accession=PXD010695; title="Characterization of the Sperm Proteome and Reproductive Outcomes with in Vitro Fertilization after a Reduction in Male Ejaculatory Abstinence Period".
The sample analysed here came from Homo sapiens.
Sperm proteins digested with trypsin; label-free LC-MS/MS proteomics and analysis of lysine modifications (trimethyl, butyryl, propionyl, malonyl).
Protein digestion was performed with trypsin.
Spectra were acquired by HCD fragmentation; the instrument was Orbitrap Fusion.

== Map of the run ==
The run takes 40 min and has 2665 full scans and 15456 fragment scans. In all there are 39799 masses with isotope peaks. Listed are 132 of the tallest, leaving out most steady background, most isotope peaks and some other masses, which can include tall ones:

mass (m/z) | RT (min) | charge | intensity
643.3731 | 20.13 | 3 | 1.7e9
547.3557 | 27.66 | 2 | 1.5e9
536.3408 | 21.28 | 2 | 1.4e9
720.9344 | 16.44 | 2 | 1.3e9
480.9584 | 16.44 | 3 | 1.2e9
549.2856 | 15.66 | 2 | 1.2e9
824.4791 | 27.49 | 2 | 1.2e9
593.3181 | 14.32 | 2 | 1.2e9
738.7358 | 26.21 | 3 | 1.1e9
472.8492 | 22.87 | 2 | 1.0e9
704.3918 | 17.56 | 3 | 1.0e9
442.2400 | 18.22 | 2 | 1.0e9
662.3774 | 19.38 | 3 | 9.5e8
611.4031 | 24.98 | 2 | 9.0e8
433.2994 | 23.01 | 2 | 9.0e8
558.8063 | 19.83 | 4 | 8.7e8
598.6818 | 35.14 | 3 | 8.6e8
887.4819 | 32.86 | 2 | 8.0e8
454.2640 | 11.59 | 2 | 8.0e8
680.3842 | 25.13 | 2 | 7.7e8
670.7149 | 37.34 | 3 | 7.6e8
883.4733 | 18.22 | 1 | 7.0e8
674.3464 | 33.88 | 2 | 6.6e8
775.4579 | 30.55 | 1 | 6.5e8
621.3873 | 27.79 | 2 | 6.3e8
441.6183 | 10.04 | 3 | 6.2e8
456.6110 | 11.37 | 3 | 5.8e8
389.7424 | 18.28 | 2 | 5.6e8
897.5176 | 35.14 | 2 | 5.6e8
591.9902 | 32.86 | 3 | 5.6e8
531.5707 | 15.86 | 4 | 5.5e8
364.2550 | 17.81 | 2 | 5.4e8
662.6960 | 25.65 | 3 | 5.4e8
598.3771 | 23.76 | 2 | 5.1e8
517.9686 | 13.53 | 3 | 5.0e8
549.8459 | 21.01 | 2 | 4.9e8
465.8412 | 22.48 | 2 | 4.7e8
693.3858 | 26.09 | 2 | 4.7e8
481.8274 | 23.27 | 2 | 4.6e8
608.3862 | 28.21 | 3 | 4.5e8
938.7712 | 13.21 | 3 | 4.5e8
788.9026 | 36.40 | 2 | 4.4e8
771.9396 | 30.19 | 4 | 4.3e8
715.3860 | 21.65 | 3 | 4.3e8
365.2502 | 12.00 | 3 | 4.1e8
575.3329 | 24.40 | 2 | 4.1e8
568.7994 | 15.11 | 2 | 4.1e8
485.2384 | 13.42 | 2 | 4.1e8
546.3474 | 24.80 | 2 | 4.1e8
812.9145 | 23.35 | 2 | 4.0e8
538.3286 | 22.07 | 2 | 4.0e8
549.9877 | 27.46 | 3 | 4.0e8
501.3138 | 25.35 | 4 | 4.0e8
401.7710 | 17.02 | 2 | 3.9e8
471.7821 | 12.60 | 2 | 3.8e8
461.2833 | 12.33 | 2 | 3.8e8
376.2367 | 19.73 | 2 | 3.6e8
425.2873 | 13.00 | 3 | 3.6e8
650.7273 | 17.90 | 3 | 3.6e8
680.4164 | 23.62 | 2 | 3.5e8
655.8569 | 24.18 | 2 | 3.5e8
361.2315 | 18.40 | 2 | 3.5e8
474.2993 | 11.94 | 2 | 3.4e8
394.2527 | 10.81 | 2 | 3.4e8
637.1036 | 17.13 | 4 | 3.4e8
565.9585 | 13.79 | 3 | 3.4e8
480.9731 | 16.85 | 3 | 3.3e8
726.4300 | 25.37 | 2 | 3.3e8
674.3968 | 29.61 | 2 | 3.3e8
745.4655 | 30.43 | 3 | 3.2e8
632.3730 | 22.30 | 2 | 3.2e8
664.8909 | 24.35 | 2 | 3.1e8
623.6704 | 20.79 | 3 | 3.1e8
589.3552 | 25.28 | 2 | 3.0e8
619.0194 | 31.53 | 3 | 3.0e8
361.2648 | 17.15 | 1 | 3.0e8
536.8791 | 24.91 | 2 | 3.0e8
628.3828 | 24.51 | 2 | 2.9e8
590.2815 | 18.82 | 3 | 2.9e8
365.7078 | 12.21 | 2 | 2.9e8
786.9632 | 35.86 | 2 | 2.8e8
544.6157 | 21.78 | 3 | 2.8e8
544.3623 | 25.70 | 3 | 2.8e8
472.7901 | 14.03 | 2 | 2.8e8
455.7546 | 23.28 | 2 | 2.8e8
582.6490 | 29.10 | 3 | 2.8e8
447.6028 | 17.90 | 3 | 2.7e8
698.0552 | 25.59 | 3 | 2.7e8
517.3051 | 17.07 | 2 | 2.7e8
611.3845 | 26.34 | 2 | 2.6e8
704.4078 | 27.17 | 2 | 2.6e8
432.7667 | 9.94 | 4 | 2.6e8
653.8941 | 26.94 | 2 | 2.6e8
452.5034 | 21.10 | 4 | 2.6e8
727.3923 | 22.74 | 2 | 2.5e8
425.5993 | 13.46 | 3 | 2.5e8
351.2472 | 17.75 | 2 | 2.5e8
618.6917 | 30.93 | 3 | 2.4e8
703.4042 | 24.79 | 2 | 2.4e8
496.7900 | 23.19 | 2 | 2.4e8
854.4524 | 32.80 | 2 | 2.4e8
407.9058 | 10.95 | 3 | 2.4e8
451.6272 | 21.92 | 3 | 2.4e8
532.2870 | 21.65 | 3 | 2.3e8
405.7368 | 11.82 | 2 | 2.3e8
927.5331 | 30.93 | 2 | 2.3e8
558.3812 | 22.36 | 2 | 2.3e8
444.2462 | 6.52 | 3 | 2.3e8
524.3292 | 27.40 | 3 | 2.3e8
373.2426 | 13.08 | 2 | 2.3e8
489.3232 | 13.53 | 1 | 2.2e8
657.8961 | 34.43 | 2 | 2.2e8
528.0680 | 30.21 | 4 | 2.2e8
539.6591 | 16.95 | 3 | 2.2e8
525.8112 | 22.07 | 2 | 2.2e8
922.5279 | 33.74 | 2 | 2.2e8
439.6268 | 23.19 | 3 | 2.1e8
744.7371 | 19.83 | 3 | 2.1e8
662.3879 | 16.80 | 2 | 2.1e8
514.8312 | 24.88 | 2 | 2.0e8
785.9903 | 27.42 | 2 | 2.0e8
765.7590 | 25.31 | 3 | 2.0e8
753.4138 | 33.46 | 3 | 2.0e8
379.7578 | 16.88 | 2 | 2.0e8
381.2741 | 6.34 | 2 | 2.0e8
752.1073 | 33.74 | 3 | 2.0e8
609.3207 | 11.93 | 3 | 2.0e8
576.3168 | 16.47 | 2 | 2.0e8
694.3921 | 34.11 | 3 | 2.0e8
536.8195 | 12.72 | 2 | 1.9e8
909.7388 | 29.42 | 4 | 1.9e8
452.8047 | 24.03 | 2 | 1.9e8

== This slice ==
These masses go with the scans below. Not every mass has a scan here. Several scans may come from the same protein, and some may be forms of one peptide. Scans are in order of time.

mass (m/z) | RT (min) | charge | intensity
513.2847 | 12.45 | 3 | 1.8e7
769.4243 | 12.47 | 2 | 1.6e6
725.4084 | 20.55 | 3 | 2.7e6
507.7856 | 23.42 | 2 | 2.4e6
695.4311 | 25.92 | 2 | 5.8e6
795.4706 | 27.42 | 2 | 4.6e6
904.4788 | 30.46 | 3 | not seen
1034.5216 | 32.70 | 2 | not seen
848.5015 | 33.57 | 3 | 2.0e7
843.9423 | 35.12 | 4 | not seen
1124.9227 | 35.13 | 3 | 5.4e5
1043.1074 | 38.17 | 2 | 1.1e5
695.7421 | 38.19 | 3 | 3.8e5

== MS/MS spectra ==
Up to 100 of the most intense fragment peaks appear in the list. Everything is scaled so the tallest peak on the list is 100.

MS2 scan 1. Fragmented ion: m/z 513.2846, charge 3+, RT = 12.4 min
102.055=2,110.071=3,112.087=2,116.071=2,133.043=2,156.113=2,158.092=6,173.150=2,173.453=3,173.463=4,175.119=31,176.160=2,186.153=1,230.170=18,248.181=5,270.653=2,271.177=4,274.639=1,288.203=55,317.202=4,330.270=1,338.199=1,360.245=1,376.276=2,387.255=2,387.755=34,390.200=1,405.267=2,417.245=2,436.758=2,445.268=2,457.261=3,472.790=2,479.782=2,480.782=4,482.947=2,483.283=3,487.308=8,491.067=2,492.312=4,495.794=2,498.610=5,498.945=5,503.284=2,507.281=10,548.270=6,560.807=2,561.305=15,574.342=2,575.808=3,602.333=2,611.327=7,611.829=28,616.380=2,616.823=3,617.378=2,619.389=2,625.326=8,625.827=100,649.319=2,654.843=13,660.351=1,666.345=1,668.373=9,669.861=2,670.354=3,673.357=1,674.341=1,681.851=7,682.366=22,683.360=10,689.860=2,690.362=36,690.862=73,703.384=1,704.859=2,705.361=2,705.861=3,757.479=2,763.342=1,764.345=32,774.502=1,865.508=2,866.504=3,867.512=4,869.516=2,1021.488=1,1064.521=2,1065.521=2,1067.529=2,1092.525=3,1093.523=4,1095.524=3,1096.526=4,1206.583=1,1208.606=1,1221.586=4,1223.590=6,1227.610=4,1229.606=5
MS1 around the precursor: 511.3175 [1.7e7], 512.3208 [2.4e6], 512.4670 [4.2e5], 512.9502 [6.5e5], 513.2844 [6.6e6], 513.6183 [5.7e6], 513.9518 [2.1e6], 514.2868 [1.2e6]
Hits:
1) [TMT6plex]-SAC[Carbamidomethyl]TDK[TMT6plex]ELR	0.99
From: Testican-1 (SPOCK1, Q08629)
Fragment annotation:
- 175.119: y1
- 288.203: y2
- 417.245: y3
- 774.502: y4
- 387.755: y4++
- 445.268: y5++
- 495.794: y6++
- 575.808: y7++
- 611.327: y8++
- 317.202: b1
- 548.270: b3
- 649.319: b4
- 764.345: b5
- 561.305: b6++
- 625.827: b7++
- 682.366: b8++
- 158.092: y1-NH3
- 271.177: y2-NH3
- 757.479: y4-NH3
- 436.758: y5-NH3++
- 616.823: b7-H2O++
- 673.357: b8-H2O++
- 360.245: a2
- 507.281: precursor-H2O+++
- 487.308: K[TMT6plex]E internal
- 574.342: TDK[TMT6plex] internal
- 602.333: DK[TMT6plex]E internal
- 703.384: TDK[TMT6plex]E internal
- 102.055: imm(E)
- 112.087: imm(R-NH3)
- 133.043: imm(C(cam))
- 230.170: intact tag

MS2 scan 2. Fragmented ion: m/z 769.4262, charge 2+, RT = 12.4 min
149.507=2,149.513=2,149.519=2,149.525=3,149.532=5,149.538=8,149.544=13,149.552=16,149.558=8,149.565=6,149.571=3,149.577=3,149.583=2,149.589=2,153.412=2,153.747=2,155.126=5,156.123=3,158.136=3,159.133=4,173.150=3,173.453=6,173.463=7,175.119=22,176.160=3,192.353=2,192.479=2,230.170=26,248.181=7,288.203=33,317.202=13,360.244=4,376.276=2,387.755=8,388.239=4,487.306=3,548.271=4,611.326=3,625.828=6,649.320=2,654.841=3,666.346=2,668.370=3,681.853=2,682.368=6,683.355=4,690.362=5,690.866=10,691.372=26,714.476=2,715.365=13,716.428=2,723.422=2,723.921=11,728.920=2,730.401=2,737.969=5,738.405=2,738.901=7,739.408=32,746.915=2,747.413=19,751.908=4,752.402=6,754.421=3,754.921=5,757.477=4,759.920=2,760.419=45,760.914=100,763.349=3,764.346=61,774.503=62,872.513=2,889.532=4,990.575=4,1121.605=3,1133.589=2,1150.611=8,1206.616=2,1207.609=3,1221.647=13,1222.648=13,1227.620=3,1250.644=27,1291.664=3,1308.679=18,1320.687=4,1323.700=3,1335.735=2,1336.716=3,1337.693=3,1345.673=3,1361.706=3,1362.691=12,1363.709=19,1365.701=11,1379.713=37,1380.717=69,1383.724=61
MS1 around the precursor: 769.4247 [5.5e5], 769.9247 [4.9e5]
The same neutral mass as scan 1, in a different charge state and at about the same time. Recurring here: scan 1's b5, b7++, b8++, y1, y2, y4, y4++ and y8++.
Hits:
1) [TMT6plex]-SAC[Carbamidomethyl]TDK[TMT6plex]ELR	0.99
From: Testican-1 (SPOCK1, Q08629)
Fragment annotation:
- 175.119: y1
- 288.203: y2
- 774.503: y4
- 387.755: y4++
- 889.532: y5
- 990.575: y6
- 1150.611: y7
- 1221.647: y8
- 611.326: y8++
- 317.202: b1
- 388.239: b2
- 548.271: b3
- 649.320: b4
- 764.346: b5
- 1121.605: b6
- 1250.644: b7
- 625.828: b7++
- 682.368: b8++
- 757.477: y4-NH3
- 872.513: y5-NH3
- 1133.589: y7-NH3
- 360.244: a2
- 1222.648: a7
- 760.419: precursor-H2O++
- 760.914: precursor-NH3++
- 487.306: K[TMT6plex]E internal
- 230.170: intact tag

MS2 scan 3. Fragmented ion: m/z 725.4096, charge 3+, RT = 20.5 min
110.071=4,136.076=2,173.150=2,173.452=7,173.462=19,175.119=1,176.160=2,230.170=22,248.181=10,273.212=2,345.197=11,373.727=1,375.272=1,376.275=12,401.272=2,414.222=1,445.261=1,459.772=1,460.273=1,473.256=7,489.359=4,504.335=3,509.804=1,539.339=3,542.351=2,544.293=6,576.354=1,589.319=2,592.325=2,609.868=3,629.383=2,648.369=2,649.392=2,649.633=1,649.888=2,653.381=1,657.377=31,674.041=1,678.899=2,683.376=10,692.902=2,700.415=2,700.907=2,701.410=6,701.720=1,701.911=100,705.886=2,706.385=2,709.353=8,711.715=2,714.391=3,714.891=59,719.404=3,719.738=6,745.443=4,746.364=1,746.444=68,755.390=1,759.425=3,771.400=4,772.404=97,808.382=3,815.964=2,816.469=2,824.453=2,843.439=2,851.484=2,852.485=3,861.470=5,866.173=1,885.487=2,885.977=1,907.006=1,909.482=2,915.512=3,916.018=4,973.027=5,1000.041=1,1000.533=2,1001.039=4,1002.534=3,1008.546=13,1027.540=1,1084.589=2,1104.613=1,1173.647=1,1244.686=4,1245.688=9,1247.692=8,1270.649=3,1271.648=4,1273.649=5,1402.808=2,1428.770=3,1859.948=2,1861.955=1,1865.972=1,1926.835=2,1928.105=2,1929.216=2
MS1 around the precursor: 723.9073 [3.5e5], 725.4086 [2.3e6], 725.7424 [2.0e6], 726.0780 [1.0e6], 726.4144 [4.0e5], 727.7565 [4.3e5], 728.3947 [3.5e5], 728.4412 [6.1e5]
Hits:
1) [TMT6plex]-DQALDPSK[TMT6plex]DPC[Carbamidomethyl]LK[TMT6plex]	0.99
From: Testican-1 (SPOCK1, Q08629)
Fragment annotation:
- 376.275: y1
- 489.359: y2
- 649.392: y3
- 746.444: y4
- 373.727: y4++
- 861.470: y5
- 609.868: y6++
- 653.381: y7++
- 1402.808: y8
- 701.911: y8++
- 759.425: y9++
- 815.964: y10++
- 851.484: y11++
- 915.512: y12++
- 345.197: b1
- 473.256: b2
- 544.293: b3
- 657.377: b4
- 772.404: b5
- 1428.770: b9
- 714.891: b9++
- 843.439: b11++
- 692.902: y8-H2O++
- 907.006: y12-NH3++
- 648.369: b8-H2O++
- 705.886: b9-H2O++
- 706.385: b9-NH3++
- 445.261: a2
- 629.383: a4
- 719.404: precursor-H2O+++
- 719.738: precursor-NH3+++
- 542.351: PSK[TMT6plex] internal
- 230.170: intact tag
- 816.469: y10++ iso1
- 916.018: y12++ iso1

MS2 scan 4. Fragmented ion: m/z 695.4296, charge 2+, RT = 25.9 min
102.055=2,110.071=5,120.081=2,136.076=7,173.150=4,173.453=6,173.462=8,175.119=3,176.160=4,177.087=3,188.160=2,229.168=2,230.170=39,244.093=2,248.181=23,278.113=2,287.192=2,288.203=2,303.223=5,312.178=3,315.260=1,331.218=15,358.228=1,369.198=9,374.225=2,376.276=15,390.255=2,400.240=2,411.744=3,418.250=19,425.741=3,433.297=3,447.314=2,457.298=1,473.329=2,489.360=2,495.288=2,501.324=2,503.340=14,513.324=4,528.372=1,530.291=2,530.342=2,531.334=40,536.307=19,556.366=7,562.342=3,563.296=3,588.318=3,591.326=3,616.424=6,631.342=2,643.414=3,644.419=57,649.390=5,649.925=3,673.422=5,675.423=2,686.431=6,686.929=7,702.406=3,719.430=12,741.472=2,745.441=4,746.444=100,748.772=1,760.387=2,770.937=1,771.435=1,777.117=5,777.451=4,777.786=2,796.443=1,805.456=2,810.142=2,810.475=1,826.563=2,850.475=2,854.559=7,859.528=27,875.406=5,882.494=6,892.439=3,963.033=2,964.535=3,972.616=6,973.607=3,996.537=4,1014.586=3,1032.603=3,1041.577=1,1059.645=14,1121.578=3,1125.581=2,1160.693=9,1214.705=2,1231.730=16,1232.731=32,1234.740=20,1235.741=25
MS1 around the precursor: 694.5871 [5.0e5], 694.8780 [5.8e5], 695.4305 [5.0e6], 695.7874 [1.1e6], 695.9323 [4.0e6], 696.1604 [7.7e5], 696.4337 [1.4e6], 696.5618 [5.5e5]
Hits:
1) [TMT6plex]-TSILPIC[Carbamidomethyl]K[TMT6plex]	0.99
From: Testican-1 (SPOCK1, Q08629) (or a close relative)
Fragment annotation:
- 376.276: y1
- 536.307: y2
- 649.390: y3
- 746.444: y4
- 859.528: y5
- 972.616: y6
- 1059.645: y7
- 331.218: b1
- 418.250: b2
- 531.334: b3
- 644.419: b4
- 741.472: b5
- 854.559: b6
- 1014.586: b7
- 400.240: b2-H2O
- 513.324: b3-H2O
- 303.223: a1
- 390.255: a2
- 503.340: a3
- 616.424: a4
- 826.563: a6
- 686.431: precursor-H2O++
- 230.170: intact tag
- 686.929: precursor-H2O++ iso1

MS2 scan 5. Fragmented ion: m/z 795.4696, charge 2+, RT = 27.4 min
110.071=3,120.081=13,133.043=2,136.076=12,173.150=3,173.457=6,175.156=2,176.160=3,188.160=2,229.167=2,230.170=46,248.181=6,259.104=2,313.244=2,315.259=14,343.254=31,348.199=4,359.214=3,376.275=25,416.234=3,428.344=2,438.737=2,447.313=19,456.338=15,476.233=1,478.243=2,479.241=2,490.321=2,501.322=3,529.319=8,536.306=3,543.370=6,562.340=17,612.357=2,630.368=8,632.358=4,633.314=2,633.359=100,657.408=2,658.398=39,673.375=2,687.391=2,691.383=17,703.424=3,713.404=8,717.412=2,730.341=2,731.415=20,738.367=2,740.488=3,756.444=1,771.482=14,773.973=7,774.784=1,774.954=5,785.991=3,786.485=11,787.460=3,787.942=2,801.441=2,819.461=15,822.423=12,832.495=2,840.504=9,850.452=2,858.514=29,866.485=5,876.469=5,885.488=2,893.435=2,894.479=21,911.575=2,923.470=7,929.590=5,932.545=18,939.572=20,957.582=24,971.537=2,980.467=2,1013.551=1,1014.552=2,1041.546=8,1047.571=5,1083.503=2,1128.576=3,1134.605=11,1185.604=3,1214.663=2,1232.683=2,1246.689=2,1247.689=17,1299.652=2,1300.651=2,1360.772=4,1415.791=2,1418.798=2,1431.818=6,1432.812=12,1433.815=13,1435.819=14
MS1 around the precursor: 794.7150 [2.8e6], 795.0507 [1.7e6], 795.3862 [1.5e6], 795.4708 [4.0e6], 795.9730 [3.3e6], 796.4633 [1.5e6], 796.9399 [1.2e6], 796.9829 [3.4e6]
Hits:
1) [TMT6plex]-IISDISVPC[Carbamidomethyl]K[TMT6plex]	0.99
From: Protein FAM221B (FAM221B, A6H8Z2)
Fragment annotation:
- 376.275: y1
- 536.306: y2
- 633.359: y3
- 819.461: y5
- 932.545: y6
- 1047.571: y7
- 1134.605: y8
- 1247.689: y9
- 343.254: b1
- 456.338: b2
- 543.370: b3
- 658.398: b4
- 771.482: b5
- 858.514: b6
- 957.582: b7
- 1214.663: b9
- 840.504: b6-H2O
- 939.572: b7-H2O
- 315.259: a1
- 428.344: a2
- 929.590: a7
- 133.043: imm(C(cam))
- 230.170: intact tag
Probably mixed in: [TMT6plex]-EGITTYFSGNC[Carbamidomethyl]TMEDAK[TMT6plex], 3+, precursor 794.72. Ions: b2 416.234, y2 447.313, b3 529.319, y3 562.340, b4 630.368, y4 691.383, b5 731.415, y5 822.423, b6 894.479, y6 923.470, b7 1041.546, y7 1083.503, b8 1128.576, b9 1185.604

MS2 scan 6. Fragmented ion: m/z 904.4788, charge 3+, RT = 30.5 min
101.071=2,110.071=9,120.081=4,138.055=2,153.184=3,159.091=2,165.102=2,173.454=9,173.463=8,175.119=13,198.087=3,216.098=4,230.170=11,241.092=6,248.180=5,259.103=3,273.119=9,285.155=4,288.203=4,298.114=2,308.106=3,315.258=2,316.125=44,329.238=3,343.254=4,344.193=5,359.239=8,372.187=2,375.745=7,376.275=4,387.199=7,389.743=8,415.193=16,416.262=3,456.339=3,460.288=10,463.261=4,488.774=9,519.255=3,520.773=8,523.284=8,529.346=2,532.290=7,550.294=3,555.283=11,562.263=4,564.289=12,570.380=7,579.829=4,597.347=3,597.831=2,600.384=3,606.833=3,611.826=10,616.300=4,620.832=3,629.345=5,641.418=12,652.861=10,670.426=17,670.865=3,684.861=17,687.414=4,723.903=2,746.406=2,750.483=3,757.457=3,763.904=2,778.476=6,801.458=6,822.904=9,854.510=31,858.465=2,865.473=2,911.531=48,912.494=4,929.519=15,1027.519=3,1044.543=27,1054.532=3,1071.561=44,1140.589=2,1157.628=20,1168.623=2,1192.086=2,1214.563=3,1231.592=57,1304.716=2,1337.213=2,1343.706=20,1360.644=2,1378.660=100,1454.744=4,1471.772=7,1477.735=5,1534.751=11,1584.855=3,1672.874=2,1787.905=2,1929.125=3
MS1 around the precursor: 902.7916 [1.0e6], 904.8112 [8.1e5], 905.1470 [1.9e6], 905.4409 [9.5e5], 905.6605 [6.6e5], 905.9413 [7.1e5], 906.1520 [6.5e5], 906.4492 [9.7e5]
Hits:
1) [TMT6plex]-ILNAHM[Oxidation]DSLQWIDQNSALLQR	0.99
From: Nuclear pore glycoprotein p62 (NUP62, P37198)
Fragment annotation:
- 175.119: y1
- 416.262: y3
- 529.346: y4
- 600.384: y5
- 687.414: y6
- 801.458: y7
- 929.519: y8
- 1044.543: y9
- 1157.628: y10
- 1343.706: y11
- 1471.772: y12
- 1584.855: y13
- 343.254: b1
- 456.339: b2
- 570.380: b3
- 641.418: b4
- 778.476: b5
- 389.743: b5++
- 463.261: b6++
- 520.773: b7++
- 564.289: b8++
- 620.832: b9++
- 684.861: b10++
- 912.494: y8-NH3
- 1027.519: y9-NH3
- 1454.744: y12-NH3
- 555.283: b8-H2O++
- 611.826: b9-H2O++
- 1304.716: b10-CH4SO
- 315.258: a1
- 750.483: a5
- 273.119: NSA internal
- 101.071: imm(Q)
- 110.071: imm(H)
- 159.091: imm(W)
- 230.170: intact tag

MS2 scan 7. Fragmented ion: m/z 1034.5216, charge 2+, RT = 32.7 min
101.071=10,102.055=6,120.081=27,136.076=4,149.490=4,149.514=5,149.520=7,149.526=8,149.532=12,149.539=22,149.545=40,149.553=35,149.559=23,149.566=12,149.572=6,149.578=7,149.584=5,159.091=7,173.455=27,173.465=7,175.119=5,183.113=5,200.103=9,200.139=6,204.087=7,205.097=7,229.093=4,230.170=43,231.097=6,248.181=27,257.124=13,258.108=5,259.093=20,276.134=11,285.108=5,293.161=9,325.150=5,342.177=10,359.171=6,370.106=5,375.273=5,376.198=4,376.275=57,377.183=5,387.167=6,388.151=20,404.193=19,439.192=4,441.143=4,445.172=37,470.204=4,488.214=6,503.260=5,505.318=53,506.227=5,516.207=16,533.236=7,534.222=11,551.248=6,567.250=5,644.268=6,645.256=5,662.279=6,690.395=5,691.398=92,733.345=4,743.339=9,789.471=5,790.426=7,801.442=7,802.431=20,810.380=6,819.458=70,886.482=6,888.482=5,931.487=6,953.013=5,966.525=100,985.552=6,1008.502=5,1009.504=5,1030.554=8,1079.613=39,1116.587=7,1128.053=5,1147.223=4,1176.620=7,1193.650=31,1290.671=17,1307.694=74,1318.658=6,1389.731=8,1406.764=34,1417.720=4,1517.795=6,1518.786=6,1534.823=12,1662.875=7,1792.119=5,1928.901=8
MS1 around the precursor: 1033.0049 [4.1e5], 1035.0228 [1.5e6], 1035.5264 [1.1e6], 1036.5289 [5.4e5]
Hits:
1) EEFGAQVNNLFQWEK[TMT6plex]	0.99
From: Protein FAM221B (FAM221B, A6H8Z2)
Fragment annotation:
- 376.275: y1
- 505.318: y2
- 691.398: y3
- 819.458: y4
- 966.525: y5
- 1079.613: y6
- 1193.650: y7
- 1307.694: y8
- 1406.764: y9
- 1534.823: y10
- 1662.875: y12
- 259.093: b2
- 534.222: b5
- 662.279: b6
- 801.442: y4-H2O
- 802.431: y4-NH3
- 1176.620: y7-NH3
- 1290.671: y8-NH3
- 1389.731: y9-NH3
- 1517.795: y10-NH3
- 388.151: b3-H2O
- 445.172: b4-H2O
- 516.207: b5-H2O
- 644.268: b6-H2O
- 645.256: b6-NH3
- 743.339: b7-H2O
- 102.055: a1
- 231.097: a2
- 506.227: a5
- 200.103: AQ internal
- 205.097: FG internal
- 229.093: NN internal
- 257.124: GAQ internal
- 276.134: FQ internal
- 342.177: QVN internal
- 404.193: FGAQ internal
- 503.260: NLFQ internal
- 101.071: imm(Q)
- 120.081: imm(F)
- 159.091: imm(W)
- 230.170: intact tag
- 1518.786: y10-NH3 iso1

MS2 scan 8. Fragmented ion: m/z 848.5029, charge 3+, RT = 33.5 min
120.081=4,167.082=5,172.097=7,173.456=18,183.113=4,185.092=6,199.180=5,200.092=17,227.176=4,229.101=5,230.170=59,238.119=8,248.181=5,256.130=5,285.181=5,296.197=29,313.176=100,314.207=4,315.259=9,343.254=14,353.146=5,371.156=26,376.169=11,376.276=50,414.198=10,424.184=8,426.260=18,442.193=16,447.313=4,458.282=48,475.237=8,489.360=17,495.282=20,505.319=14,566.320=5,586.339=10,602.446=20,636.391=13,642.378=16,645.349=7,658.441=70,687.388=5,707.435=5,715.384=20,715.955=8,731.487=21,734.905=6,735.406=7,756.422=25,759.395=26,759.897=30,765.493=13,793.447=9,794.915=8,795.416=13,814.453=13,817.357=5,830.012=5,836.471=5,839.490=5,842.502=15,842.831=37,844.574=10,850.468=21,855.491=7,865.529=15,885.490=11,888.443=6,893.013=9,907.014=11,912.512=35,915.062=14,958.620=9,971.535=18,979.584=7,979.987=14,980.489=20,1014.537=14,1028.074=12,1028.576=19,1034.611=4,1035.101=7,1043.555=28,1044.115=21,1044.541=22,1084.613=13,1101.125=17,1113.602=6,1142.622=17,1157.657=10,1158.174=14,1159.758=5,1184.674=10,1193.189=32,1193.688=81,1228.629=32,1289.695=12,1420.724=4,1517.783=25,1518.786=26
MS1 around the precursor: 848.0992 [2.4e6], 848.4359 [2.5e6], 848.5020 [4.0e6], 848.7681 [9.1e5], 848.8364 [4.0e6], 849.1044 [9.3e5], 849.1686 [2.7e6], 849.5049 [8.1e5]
Hits:
1) [TMT6plex]-LDQEVAEVDK[TMT6plex]NIELLK[TMT6plex]	0.99
From: Tumor susceptibility gene 101 protein (TSG101, Q99816)
Fragment annotation:
- 376.276: y1
- 489.360: y2
- 602.446: y3
- 731.487: y4
- 844.574: y5
- 958.620: y6
- 658.441: y7++
- 715.955: y8++
- 765.493: y9++
- 830.012: y10++
- 865.529: y11++
- 915.062: y12++
- 979.584: y13++
- 1101.125: y15++
- 343.254: b1
- 458.282: b2
- 586.339: b3
- 715.384: b4
- 814.453: b5
- 885.490: b6
- 1014.537: b7
- 1113.602: b8
- 1228.629: b9
- 793.447: b10++
- 850.468: b11++
- 907.014: b12++
- 971.535: b13++
- 1028.074: b14++
- 1084.613: b15++
- 707.435: y8-NH3++
- 1034.611: y14-H2O++
- 1035.101: y14-NH3++
- 315.259: a1
- 687.388: a4
- 842.502: precursor-H2O+++
- 842.831: precursor-NH3+++
- 230.170: intact tag
- 1028.576: b14++ iso1

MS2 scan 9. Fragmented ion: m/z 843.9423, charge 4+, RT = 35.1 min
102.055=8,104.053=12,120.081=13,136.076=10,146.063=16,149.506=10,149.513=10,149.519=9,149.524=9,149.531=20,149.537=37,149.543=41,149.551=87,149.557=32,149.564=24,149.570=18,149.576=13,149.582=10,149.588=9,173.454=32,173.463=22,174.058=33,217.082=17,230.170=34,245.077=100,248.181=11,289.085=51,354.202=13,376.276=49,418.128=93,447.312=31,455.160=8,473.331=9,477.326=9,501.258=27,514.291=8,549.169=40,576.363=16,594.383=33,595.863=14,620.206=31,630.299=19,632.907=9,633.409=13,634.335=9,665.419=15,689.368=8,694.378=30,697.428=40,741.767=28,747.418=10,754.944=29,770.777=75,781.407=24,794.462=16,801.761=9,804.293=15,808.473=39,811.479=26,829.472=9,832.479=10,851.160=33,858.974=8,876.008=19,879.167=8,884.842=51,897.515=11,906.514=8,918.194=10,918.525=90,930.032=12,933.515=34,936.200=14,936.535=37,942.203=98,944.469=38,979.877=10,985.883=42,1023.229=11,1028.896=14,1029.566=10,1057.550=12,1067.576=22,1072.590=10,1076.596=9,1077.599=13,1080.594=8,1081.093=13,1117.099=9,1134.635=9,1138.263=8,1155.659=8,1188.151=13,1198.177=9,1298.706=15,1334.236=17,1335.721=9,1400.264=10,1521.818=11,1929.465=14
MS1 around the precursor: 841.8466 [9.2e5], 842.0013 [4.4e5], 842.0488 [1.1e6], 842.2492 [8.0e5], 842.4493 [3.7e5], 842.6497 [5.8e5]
Hits:
1) [Acetyl]-MDEMATTQISK[TMT6plex]DELDELK[TMT6plex]EAFAK[TMT6plex]	0.99
From: Plastin-3 (PLS3, P13797)
Fragment annotation:
- 376.276: y1
- 447.312: y2
- 594.383: y3
- 665.419: y4
- 794.462: y5
- 576.363: y6++
- 632.907: y7++
- 697.428: y8++
- 754.944: y9++
- 811.479: y10++
- 876.008: y11++
- 933.515: y12++
- 741.767: y13+++
- 1155.659: y14++
- 770.777: y14+++
- 808.473: y15+++
- 851.160: y16+++
- 884.842: y17+++
- 918.525: y18+++
- 942.203: y19+++
- 985.883: y20+++
- 1028.896: y21+++
- 174.058: b1
- 289.085: b2
- 418.128: b3
- 549.169: b4
- 620.206: b5
- 804.293: b7-H2O
- 146.063: a1
- 217.082: DE-CO internal
- 245.077: DE internal
- 689.368: SK[TMT6plex]DE internal
- 102.055: imm(E)
- 104.053: imm(M)
- 120.081: imm(F)
- 230.170: intact tag
- 633.409: y7++ iso1

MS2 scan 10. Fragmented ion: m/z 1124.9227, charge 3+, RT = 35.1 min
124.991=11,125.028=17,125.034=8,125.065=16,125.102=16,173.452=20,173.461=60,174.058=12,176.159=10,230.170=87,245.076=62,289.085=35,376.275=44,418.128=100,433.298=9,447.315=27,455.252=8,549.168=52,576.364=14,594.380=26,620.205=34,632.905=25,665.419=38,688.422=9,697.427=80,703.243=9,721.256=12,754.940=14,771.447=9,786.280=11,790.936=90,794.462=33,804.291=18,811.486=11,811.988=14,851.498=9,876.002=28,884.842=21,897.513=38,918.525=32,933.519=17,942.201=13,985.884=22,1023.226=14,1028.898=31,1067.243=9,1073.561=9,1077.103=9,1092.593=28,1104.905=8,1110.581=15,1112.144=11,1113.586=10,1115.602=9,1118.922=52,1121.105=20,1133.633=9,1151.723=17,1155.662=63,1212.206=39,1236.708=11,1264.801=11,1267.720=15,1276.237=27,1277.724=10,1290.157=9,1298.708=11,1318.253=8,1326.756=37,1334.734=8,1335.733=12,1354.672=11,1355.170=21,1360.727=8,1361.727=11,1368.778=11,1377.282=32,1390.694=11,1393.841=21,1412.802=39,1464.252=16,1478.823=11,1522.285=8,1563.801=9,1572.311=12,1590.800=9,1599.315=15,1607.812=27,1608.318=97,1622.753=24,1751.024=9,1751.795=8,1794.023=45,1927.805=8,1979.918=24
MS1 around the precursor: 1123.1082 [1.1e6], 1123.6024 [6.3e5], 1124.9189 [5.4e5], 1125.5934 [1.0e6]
The same neutral mass as scan 9, at another charge and at about the same time. The peaks in common include that scan's y8++, y9++, y10++, y11++, y12++, y14++, y20+++ and y21+++.
Hits:
1) [Acetyl]-MDEMATTQISK[TMT6plex]DELDELK[TMT6plex]EAFAK[TMT6plex]	0.99
From: Plastin-3 (PLS3, P13797)
Fragment annotation:
- 376.275: y1
- 447.315: y2
- 594.380: y3
- 665.419: y4
- 794.462: y5
- 1151.723: y6
- 576.364: y6++
- 1264.801: y7
- 632.905: y7++
- 1393.841: y8
- 697.427: y8++
- 754.940: y9++
- 811.486: y10++
- 876.002: y11++
- 933.519: y12++
- 1112.144: y13++
- 1155.662: y14++
- 1212.206: y15++
- 1276.237: y16++
- 1326.756: y17++
- 1377.282: y18++
- 1412.802: y19++
- 985.884: y20+++
- 1028.898: y21+++
- 1067.243: y22+++
- 174.058: b1
- 289.085: b2
- 418.128: b3
- 549.168: b4
- 620.205: b5
- 721.256: b6
- 1622.753: b12
- 1751.795: b13
- 1979.918: b15
- 1290.157: b18++
- 1354.672: b19++
- 688.422: y8-H2O++
- 1267.720: y16-NH3++
- 1318.253: y17-NH3++
- 1368.778: y18-NH3++
- 703.243: b6-H2O
- 804.291: b7-H2O
- 1118.922: precursor-H2O+++
- 245.076: DE internal
- 230.170: intact tag
- 811.988: y10++ iso1
- 1355.170: b19++ iso1

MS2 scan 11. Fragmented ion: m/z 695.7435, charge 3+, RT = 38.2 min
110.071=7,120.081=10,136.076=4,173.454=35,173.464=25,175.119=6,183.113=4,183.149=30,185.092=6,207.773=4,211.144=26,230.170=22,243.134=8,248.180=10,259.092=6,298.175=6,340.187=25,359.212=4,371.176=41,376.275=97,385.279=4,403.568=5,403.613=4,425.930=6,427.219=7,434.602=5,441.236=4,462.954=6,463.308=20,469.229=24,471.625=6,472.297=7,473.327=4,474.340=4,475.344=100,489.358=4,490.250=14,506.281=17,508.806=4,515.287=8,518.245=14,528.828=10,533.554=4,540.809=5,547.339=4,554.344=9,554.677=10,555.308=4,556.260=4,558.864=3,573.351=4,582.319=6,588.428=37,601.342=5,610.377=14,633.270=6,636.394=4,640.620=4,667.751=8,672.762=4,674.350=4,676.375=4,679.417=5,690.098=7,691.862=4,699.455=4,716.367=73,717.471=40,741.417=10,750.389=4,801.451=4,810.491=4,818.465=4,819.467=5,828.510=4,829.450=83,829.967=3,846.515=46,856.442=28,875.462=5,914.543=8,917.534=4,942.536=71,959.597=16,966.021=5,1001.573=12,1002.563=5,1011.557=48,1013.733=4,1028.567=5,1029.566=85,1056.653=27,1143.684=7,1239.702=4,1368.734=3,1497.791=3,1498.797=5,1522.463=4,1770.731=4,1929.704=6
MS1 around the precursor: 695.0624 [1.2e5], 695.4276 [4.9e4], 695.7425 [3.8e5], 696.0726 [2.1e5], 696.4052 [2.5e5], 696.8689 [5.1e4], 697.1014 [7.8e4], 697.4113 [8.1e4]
Hits:
1) [TMT6plex]-ELEDLLSPLEELVK[TMT6plex]	0.99
From: Nuclear pore glycoprotein p62 (NUP62, P37198)
Fragment annotation:
- 376.275: y1
- 475.344: y2
- 588.428: y3
- 717.471: y4
- 846.515: y5
- 959.597: y6
- 1056.653: y7
- 528.828: y7++
- 1143.684: y8
- 359.212: b1
- 472.297: b2
- 601.342: b3
- 716.367: b4
- 829.450: b5
- 942.536: b6
- 1029.566: b7
- 1239.702: b9
- 1368.734: b10
- 1497.791: b11
- 699.455: y4-H2O
- 828.510: y5-H2O
- 1011.557: b7-H2O
- 801.451: a5
- 914.543: a6
- 1001.573: a7
- 183.149: PL-CO internal
- 185.092: SP internal
- 211.144: PL internal
- 243.134: LE internal
- 259.092: EE internal
- 298.175: LSP internal
- 340.187: PLE internal
- 427.219: SPLE internal
- 469.229: PLEE internal
- 230.170: intact tag
- 1498.797: b11 iso1

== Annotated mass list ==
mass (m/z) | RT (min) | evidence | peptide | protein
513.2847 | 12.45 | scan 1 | [TMT6plex]-SAC[Carbamidomethyl]TDK[TMT6plex]ELR | SPOCK1
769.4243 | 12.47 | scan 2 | [TMT6plex]-SAC[Carbamidomethyl]TDK[TMT6plex]ELR | SPOCK1
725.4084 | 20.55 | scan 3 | [TMT6plex]-DQALDPSK[TMT6plex]DPC[Carbamidomethyl]LK[TMT6plex] | SPOCK1
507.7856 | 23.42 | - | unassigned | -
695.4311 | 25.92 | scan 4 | [TMT6plex]-TSILPIC[Carbamidomethyl]K[TMT6plex] | SPOCK1 (or a close relative)
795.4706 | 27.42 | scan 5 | [TMT6plex]-IISDISVPC[Carbamidomethyl]K[TMT6plex] | FAM221B
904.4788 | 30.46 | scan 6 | [TMT6plex]-ILNAHM[Oxidation]DSLQWIDQNSALLQR | NUP62
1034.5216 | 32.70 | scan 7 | EEFGAQVNNLFQWEK[TMT6plex] | FAM221B
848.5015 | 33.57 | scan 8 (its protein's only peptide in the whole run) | [TMT6plex]-LDQEVAEVDK[TMT6plex]NIELLK[TMT6plex] | TSG101 (rests on one peptide)
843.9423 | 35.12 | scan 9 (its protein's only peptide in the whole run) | [Acetyl]-MDEMATTQISK[TMT6plex]DELDELK[TMT6plex]EAFAK[TMT6plex] | PLS3 (rests on one peptide)
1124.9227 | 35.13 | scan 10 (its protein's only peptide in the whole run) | [Acetyl]-MDEMATTQISK[TMT6plex]DELDELK[TMT6plex]EAFAK[TMT6plex] | PLS3 (rests on one peptide)
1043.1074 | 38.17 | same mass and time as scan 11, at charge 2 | [TMT6plex]-ELEDLLSPLEELVK[TMT6plex] | NUP62
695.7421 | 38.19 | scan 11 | [TMT6plex]-ELEDLLSPLEELVK[TMT6plex] | NUP62

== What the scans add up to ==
- Scans 1, 2, 3 and 4: 3 peptides of Testican-1 (SPOCK1, Q08629). These scans cover residues 76-88, 196-204 and 239-246 of its 439 residues. 1 of the peptides could also come from a close relative.
- Scans 5 and 7: 2 peptides of Protein FAM221B (FAM221B, A6H8Z2). These scans cover residues 224-238 and 282-291 of its 402 residues.
- Scans 6 and 11: 2 peptides of Nuclear pore glycoprotein p62 (NUP62, P37198). These scans cover residues 402-415 and 477-497 of its 522 residues.